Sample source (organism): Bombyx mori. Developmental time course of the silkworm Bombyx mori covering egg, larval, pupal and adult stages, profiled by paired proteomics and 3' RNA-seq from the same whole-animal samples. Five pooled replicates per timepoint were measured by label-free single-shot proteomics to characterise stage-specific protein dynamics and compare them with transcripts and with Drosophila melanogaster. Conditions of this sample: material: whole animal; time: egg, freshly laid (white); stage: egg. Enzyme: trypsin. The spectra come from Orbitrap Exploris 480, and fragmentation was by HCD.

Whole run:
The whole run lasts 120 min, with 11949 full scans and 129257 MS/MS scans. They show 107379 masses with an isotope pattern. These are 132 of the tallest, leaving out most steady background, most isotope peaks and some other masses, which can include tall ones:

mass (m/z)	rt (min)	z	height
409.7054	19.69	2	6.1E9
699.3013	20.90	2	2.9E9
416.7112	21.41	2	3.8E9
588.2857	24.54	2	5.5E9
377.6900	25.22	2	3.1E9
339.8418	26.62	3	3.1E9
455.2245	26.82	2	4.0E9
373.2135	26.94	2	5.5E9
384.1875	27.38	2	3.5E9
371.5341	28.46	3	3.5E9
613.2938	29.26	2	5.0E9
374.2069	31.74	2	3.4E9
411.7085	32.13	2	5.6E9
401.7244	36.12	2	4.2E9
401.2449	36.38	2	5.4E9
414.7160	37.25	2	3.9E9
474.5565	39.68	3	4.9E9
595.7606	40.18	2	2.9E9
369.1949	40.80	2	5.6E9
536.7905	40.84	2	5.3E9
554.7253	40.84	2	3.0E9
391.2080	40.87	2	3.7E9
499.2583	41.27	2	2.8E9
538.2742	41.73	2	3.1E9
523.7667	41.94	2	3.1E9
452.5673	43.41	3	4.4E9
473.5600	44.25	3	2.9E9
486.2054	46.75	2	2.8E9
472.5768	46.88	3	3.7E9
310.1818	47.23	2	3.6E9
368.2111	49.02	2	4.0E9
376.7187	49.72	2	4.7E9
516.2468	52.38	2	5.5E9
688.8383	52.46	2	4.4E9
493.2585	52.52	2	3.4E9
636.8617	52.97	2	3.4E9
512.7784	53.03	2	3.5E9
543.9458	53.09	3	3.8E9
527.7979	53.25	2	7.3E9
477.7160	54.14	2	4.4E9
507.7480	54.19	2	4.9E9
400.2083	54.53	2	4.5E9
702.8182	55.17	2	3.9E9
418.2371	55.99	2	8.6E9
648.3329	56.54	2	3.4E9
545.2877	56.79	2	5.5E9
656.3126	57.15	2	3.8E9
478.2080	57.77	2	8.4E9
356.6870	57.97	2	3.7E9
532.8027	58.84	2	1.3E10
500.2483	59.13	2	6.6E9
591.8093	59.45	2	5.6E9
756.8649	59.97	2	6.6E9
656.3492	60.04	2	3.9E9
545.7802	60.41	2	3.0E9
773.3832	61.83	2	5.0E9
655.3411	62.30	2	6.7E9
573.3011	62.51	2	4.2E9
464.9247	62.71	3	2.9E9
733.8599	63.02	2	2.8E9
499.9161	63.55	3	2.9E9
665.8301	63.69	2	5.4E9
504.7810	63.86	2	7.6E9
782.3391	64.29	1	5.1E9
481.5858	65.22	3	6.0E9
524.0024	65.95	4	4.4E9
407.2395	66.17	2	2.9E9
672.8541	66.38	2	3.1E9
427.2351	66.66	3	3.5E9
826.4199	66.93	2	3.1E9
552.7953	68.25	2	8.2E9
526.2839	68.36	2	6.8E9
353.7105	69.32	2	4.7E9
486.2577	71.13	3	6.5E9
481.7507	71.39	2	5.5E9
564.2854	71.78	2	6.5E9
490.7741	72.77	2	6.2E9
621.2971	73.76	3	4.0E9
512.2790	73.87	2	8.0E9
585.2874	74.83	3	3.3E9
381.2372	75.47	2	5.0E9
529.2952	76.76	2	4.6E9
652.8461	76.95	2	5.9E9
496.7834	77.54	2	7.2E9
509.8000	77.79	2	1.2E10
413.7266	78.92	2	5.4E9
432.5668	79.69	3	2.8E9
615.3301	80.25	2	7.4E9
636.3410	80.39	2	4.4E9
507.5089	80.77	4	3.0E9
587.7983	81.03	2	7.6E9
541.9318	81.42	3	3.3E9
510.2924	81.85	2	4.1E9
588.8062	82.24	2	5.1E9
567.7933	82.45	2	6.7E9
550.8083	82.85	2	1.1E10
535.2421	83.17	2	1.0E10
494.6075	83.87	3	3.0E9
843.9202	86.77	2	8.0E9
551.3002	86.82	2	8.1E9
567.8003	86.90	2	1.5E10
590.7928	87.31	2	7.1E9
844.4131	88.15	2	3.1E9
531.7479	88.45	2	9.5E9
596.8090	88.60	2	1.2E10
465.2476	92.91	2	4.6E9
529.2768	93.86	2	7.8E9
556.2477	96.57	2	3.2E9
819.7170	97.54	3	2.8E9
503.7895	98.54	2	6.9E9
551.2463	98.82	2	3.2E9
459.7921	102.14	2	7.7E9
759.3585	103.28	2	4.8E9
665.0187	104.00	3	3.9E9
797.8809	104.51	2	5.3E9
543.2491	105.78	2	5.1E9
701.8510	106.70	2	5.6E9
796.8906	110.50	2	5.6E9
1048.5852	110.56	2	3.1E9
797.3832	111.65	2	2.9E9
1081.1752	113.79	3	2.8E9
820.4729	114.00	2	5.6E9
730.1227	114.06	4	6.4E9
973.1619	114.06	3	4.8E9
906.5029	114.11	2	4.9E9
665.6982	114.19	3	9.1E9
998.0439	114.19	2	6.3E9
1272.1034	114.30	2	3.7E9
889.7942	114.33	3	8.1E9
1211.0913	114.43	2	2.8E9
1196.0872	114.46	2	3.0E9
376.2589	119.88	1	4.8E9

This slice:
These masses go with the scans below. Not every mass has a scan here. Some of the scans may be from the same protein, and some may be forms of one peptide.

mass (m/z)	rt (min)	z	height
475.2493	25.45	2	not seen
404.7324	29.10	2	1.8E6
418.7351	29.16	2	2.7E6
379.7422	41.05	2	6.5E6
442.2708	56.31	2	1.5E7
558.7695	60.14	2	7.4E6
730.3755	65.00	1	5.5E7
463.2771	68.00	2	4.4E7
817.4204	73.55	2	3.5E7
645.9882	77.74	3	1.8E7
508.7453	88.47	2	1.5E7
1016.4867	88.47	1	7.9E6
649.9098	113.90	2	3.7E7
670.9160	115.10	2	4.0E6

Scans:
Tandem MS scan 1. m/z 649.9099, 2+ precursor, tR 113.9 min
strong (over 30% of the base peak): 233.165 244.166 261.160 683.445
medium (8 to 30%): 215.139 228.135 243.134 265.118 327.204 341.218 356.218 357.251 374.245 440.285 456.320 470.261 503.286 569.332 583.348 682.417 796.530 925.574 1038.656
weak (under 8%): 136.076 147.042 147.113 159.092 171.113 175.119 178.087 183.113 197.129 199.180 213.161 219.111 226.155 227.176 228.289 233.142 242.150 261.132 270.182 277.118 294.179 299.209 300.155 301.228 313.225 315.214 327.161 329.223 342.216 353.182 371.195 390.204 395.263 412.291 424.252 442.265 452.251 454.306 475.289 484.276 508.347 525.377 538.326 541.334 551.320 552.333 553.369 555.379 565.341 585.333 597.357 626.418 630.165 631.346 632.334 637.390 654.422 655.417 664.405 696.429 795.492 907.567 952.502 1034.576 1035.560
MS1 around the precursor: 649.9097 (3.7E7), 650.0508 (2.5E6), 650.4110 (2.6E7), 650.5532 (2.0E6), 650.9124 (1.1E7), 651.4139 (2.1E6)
Peptide matches:
  FLIELGAVVLPK	high, 99%
Source protein: Aldo-keto reductase (ald1, H9IVS0)
Peaks accounted for: 147.113 (y1), 171.113 (LG internal), 199.180 (LI-CO internal), 213.161 (VL internal), 215.139 (IE-CO internal), 226.155 (y2-H2O), 227.176 (LI internal), 228.135 (GAV internal), 233.165 (a2), 242.150 (LGA internal), 243.134 (IE internal), 244.166 (y2), 261.160 (b2), 270.182 (AVV internal), 300.155 (ELG internal), 327.204 (GAVV internal), 341.218 (LGAV internal), 356.218 (LIE internal), 357.251 (y3), 371.195 (ELGA internal), 374.245 (b3), 456.320 (y4), 475.289 (a4), 503.286 (b4), 626.418 (y6), 683.445 (y7), 796.530 (y8), 907.567 (y9-H2O), 925.574 (y9), 1038.656 (y10)

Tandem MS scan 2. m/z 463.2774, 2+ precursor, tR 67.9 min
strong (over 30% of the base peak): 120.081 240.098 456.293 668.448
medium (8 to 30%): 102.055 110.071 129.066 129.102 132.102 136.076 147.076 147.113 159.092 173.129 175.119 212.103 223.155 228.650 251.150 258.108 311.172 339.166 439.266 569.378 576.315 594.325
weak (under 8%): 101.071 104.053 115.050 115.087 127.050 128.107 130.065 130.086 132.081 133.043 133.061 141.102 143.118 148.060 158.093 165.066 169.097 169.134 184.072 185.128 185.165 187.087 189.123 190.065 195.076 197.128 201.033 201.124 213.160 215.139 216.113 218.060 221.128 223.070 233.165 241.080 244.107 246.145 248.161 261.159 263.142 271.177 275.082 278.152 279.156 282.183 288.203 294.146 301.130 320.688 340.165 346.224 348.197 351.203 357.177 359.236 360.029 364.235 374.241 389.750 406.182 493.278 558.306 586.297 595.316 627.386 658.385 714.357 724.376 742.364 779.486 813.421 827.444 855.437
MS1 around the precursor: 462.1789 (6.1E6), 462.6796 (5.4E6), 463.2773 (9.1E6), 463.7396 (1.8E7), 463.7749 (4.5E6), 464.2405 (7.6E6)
Peptide matches:
  EQVIPALR	high, 99%
Source protein: Aldo-keto reductase (ald1, H9IVS0)
Peaks accounted for: 101.071 (imm. Q), 102.055 (a1), 158.093 (y1-NH3), 175.119 (y1), 228.650 (y4^2+), 240.098 (b2-H2O), 241.080 (b2-NH3), 258.108 (b2), 271.177 (y2-NH3), 282.183 (IPA internal), 288.203 (y2), 339.166 (b3-H2O), 357.177 (b3), 439.266 (y4-NH3), 456.293 (y4), 569.378 (y5), 668.448 (y6)

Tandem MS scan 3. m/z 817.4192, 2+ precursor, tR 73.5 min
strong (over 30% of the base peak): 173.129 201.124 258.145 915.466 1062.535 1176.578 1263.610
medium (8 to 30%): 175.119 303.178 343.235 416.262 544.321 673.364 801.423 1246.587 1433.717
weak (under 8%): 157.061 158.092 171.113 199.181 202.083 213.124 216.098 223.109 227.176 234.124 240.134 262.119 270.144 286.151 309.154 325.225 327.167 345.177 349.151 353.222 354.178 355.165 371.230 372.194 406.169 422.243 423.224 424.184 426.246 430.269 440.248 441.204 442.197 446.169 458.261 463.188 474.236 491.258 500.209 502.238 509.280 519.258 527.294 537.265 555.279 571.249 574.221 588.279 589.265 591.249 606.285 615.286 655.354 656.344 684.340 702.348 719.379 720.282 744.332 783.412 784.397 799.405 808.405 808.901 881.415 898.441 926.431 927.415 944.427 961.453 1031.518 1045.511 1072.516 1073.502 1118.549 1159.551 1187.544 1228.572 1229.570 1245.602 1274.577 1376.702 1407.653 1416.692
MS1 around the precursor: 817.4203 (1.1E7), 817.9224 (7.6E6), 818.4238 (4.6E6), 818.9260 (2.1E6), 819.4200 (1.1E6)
Peptide matches:
  SIGISNFNQEQIQR	high, 99%
Source protein: Aldo-keto reductase (ald1, H9IVS0)
Peaks accounted for: 158.092 (y1-NH3), 171.113 (IG internal), 173.129 (a2), 175.119 (y1), 201.124 (b2), 202.083 (SN internal), 234.124 (NF-CO internal), 240.134 (b3-H2O), 258.145 (b3), 262.119 (NF internal), 286.151 (y2-NH3), 303.178 (y2), 343.235 (a4), 349.151 (SNF internal), 353.222 (b4-H2O), 371.230 (b4), 416.262 (y3), 430.269 (a5), 440.248 (b5-H2O), 458.261 (b5), 500.209 (NQEQ internal), 527.294 (y4-NH3), 544.321 (y4), 555.279 (b6-NH3), 655.354 (y5-H2O), 656.344 (y5-NH3), 673.364 (y5), 702.348 (b7-NH3), 719.379 (b7), 783.412 (y6-H2O), 784.397 (y6-NH3), 801.423 (y6), 808.901 (prec-NH3^2+), 898.441 (y7-NH3), 915.466 (y7), 1045.511 (y8-NH3), 1062.535 (y8), 1072.516 (b10-H2O), 1073.502 (b10-NH3), 1159.551 (y9-NH3), 1176.578 (y9), 1245.602 (y10-H2O), 1246.587 (y10-NH3), 1263.610 (y10), 1376.702 (y11), 1416.692 (y12-NH3), 1433.717 (y12)

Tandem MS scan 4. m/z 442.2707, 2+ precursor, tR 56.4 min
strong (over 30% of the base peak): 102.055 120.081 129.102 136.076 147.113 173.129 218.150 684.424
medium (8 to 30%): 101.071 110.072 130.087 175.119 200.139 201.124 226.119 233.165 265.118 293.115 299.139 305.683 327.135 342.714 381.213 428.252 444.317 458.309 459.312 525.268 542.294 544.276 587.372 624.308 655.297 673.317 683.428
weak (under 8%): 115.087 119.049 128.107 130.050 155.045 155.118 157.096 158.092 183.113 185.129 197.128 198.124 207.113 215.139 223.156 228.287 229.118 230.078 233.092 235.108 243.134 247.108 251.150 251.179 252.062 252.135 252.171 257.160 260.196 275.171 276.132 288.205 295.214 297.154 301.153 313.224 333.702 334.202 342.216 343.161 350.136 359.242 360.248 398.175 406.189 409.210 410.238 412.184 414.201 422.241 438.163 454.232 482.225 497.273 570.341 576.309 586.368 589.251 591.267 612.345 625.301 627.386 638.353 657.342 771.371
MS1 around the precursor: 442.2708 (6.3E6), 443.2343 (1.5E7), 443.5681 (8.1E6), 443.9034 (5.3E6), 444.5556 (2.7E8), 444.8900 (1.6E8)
Peptide matches:
  TVPQVALR	fairly high, 90%
Source protein: Aldo-keto reductase (ald1, H9IVS0)
Peaks accounted for: 101.071 (imm. Q), 158.092 (y1-NH3), 173.129 (a2), 175.119 (y1), 183.113 (b2-H2O), 201.124 (b2), 288.205 (y2), 333.702 (y6-NH3^2+), 342.216 (y6^2+), 359.242 (y3), 409.210 (b4-NH3), 458.309 (y4), 586.368 (y5), 683.428 (y6)

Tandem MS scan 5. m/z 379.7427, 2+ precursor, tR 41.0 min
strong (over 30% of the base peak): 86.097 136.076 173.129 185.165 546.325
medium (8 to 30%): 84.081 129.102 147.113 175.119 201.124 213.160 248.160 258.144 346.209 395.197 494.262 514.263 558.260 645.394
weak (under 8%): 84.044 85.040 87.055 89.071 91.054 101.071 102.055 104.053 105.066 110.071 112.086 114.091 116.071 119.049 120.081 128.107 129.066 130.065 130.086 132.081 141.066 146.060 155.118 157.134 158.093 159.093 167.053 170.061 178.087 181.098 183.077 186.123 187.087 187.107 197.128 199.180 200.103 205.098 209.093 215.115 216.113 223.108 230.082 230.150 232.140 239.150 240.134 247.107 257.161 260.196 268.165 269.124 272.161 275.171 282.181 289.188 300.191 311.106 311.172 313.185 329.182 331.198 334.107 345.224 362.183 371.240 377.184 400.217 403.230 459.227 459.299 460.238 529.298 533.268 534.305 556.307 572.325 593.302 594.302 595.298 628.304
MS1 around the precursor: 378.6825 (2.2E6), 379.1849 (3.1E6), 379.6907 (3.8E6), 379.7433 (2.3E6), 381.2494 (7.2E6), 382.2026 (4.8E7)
Peptide matches:
  LVSIAQK	high, 99%
Source protein: Aldo-keto reductase (ald1, H9IVS0)
Peaks accounted for: 84.044 (imm. Q-NH3), 84.081 (imm. K-NH3), 86.097 (imm. L/I), 101.071 (imm. Q), 129.102 (y1-H2O), 130.086 (y1-NH3), 147.113 (y1), 185.165 (a2), 213.160 (b2), 230.150 (y4^2+), 257.161 (y2-H2O), 258.144 (y2-NH3), 272.161 (SIA internal), 275.171 (y2), 282.181 (b3-H2O), 300.191 (b3), 313.185 (IAQ internal), 329.182 (y3-NH3), 346.209 (y3), 400.217 (SIAQ internal), 529.298 (y5-NH3), 546.325 (y5), 645.394 (y6)

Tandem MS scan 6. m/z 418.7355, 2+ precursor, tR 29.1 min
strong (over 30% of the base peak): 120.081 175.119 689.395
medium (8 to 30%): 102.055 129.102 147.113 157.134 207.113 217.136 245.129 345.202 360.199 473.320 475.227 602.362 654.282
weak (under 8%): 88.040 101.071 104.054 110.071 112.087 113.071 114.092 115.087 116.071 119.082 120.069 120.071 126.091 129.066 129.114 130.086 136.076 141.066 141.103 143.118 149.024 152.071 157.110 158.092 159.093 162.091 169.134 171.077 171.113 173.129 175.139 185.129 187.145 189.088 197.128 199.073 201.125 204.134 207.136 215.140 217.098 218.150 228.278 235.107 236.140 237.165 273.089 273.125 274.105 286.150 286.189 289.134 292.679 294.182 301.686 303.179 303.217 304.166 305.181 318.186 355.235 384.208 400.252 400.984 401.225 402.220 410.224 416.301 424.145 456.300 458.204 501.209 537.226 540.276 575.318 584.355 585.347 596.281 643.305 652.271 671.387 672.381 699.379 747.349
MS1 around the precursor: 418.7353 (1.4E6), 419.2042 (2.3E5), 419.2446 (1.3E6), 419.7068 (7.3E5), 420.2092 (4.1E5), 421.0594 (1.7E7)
Peptide matches:
  FSEGLKR	fairly high, 90%
Source protein: Aldo-keto reductase (ald1, H9IVS0)
Peaks accounted for: 102.055 (imm. E), 112.087 (imm. R-NH3), 120.081 (imm. F), 129.114 (imm. R), 143.118 (GL-CO internal), 157.110 (y1-H2O), 158.092 (y1-NH3), 171.113 (GL internal), 175.119 (y1), 207.113 (a2), 217.098 (b2-H2O), 235.107 (b2), 237.165 (y4^2+), 274.105 (SEG internal), 286.189 (y2-NH3), 292.679 (y5-H2O^2+), 301.686 (y5^2+), 303.217 (y2), 345.202 (y6^2+), 410.224 (prec-NH3^2+), 416.301 (y3), 456.300 (y4-NH3), 473.320 (y4), 584.355 (y5-H2O), 585.347 (y5-NH3), 602.362 (y5), 671.387 (y6-H2O), 689.395 (y6)

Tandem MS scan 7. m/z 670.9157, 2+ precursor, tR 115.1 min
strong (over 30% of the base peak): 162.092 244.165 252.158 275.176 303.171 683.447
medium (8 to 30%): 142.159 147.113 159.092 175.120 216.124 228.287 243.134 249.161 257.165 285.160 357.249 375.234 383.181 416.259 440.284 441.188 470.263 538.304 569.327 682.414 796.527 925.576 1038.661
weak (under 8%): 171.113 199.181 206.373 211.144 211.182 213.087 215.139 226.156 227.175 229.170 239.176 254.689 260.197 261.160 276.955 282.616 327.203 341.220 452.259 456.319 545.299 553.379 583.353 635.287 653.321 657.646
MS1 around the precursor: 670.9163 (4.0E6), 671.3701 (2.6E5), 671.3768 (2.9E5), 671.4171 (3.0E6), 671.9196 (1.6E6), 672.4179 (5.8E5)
Relative to scan 1, this peptide measures about 42.01 Da heavier. Shared peaks include that scan's y1, y2, y3, y4, y7, y8, y9 and y10. Shifted by that mass: that scan's b2 to 303.171, b3 to 416.259, b4 to 545.299.
Peptide matches:
  [+42.0106]-FLIELGAVVLPK	fairly high, 85%
Source protein: Aldo-keto reductase (ald1, H9IVS0)
Peaks accounted for: 147.113 (y1), 162.092 (a1), 171.113 (LG internal), 199.181 (LI-CO internal), 211.144 (LP internal), 215.139 (IE-CO internal), 226.156 (y2-H2O), 227.175 (LI internal), 243.134 (IE internal), 244.165 (y2), 275.176 (a2), 285.160 (b2-H2O), 303.171 (b2), 327.203 (GAVV internal), 341.220 (LGAV internal), 357.249 (y3), 416.259 (b3), 456.319 (y4), 545.299 (b4), 683.447 (y7), 796.527 (y8), 925.576 (y9), 1038.661 (y10)

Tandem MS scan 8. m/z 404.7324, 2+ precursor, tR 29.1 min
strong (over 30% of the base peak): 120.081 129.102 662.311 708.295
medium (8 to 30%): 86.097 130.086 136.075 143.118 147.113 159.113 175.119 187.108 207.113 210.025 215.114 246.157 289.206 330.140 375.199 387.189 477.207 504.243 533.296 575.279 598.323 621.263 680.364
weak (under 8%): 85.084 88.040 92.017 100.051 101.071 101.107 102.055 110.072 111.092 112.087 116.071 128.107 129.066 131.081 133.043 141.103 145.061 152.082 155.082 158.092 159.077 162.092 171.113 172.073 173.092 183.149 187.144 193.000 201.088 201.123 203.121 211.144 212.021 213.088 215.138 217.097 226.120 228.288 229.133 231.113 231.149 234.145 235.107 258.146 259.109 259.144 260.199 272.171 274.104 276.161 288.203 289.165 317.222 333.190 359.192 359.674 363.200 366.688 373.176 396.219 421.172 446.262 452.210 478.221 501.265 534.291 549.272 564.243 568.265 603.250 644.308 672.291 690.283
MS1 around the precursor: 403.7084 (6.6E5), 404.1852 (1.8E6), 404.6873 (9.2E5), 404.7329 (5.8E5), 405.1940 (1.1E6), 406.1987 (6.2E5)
Peptide matches:
  KFSEGLK	high, 99%
Source protein: Aldo-keto reductase (ald1, H9IVS0)
Peaks accounted for: 86.097 (imm. L/I), 101.107 (a1), 102.055 (imm. E), 120.081 (imm. F), 129.102 (y1-H2O), 130.086 (y1-NH3), 147.113 (y1), 258.146 (y5-H2O^2+), 259.144 (b2-NH3), 260.199 (y2), 274.104 (SEG internal), 317.222 (y3), 363.200 (b3), 387.189 (SEGL internal), 396.219 (prec-NH3^2+), 421.172 (FSEG internal), 446.262 (y4), 533.296 (y5), 549.272 (b5), 680.364 (y6)

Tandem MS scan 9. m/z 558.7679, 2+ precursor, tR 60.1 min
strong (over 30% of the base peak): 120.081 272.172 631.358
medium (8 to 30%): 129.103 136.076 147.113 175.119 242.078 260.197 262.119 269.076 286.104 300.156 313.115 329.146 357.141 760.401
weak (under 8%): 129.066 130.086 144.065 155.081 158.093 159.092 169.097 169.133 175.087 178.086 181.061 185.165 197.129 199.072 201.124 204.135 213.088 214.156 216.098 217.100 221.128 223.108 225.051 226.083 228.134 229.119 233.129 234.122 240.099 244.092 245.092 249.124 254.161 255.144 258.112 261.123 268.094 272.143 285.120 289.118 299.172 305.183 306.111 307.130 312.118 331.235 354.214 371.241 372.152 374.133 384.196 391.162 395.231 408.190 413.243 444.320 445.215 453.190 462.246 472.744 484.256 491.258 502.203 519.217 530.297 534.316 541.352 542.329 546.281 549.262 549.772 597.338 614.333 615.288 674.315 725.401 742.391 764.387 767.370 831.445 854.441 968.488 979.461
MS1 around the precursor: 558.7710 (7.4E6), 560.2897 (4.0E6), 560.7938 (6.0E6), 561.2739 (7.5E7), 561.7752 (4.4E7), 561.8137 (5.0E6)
Peptide matches: no reliable match

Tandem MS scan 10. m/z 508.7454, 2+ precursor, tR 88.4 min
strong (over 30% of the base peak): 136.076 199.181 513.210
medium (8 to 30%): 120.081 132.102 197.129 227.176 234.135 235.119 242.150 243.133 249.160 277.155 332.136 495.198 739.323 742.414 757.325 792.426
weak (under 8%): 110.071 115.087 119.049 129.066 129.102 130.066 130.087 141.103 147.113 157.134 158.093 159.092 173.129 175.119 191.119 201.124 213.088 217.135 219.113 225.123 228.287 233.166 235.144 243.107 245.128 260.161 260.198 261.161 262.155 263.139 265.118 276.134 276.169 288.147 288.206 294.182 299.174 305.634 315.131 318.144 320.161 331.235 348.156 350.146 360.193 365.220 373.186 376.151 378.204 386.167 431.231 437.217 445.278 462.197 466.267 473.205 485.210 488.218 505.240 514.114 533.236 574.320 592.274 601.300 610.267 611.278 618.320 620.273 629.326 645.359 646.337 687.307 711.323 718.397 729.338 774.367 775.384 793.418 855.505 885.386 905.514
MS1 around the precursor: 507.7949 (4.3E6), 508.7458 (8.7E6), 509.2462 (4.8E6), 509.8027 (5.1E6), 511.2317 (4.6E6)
Peptide matches:
  HPDYPFQL	high, 98%
Source protein: Aldo-keto reductase (ald1, H9IVS0)
Peaks accounted for: 110.071 (imm. H), 120.081 (imm. F), 132.102 (y1), 136.076 (imm. Y), 213.088 (PD internal), 217.135 (PF-CO internal), 235.119 (b2), 242.150 (y2-H2O), 243.133 (y2-NH3), 245.128 (PF internal), 260.161 (y2), 276.134 (FQ internal), 305.634 (b5^2+), 332.136 (b3-H2O), 350.146 (b3), 373.186 (PFQ internal), 376.151 (PDY internal), 473.205 (PDYP internal), 495.198 (b4-H2O), 513.210 (b4), 610.267 (b5), 620.273 (PDYPF internal), 729.338 (a6), 739.323 (b6-H2O), 757.325 (b6), 885.386 (b7)

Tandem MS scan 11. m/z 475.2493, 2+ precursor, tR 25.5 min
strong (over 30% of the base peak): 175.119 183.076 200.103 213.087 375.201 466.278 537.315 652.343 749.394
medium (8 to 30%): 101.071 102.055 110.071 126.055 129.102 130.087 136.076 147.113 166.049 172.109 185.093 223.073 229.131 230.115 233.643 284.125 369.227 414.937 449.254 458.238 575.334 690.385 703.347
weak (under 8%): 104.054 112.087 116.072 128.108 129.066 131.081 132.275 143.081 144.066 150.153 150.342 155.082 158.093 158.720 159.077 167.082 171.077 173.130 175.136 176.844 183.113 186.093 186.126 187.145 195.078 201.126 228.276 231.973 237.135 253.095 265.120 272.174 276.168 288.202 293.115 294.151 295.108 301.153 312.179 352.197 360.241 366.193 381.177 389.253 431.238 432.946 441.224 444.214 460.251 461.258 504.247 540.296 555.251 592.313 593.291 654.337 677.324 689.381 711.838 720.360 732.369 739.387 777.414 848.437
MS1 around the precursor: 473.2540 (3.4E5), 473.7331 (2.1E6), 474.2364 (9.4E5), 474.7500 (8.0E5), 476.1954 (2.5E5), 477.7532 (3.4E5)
Peptide matches:
  AQPDAPPPR with an M+1 precursor	high, 99%
Source protein: Aldo-keto reductase (ald1, H9IVS0)
Peaks accounted for: 101.071 (imm. Q), 112.087 (imm. R-NH3), 158.093 (y1-NH3), 172.109 (a2), 175.119 (y1), 183.076 (b2-NH3), 185.093 (PD-CO internal), 200.103 (b2), 213.087 (PD internal), 233.643 (y4^2+), 272.174 (y2), 284.125 (PDA internal), 352.197 (y3-NH3), 366.193 (y7-H2O^2+), 369.227 (y3), 375.201 (y7^2+), 381.177 (PDAP internal), 449.254 (y4-NH3), 466.278 (y4), 537.315 (y5), 652.343 (y6), 677.324 (b7), 732.369 (y7-NH3), 749.394 (y7)

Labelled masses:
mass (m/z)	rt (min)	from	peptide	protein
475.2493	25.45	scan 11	AQPDAPPPR with an M+1 precursor	ald1
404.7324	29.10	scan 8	KFSEGLK	ald1
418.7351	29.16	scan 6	FSEGLKR	ald1
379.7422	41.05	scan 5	LVSIAQK	ald1
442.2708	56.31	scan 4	TVPQVALR	ald1
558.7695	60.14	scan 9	unknown	-
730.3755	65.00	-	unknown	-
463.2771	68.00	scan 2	EQVIPALR	ald1
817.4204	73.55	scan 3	SIGISNFNQEQIQR	ald1
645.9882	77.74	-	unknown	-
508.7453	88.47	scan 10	HPDYPFQL	ald1
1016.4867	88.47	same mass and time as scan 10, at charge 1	HPDYPFQL	ald1
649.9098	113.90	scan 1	FLIELGAVVLPK	ald1
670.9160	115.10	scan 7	[+42.0106]-FLIELGAVVLPK	ald1

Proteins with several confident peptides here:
- Scans 1, 2, 3, 4, 5, 6, 7, 8, 10 and 11: 9 peptides of Aldo-keto reductase (ald1, H9IVS0). These scans cover residues 99-106, 123-130, 182-195, 245-253, 259-265, 269-288 and 332-339 of its 340 residues.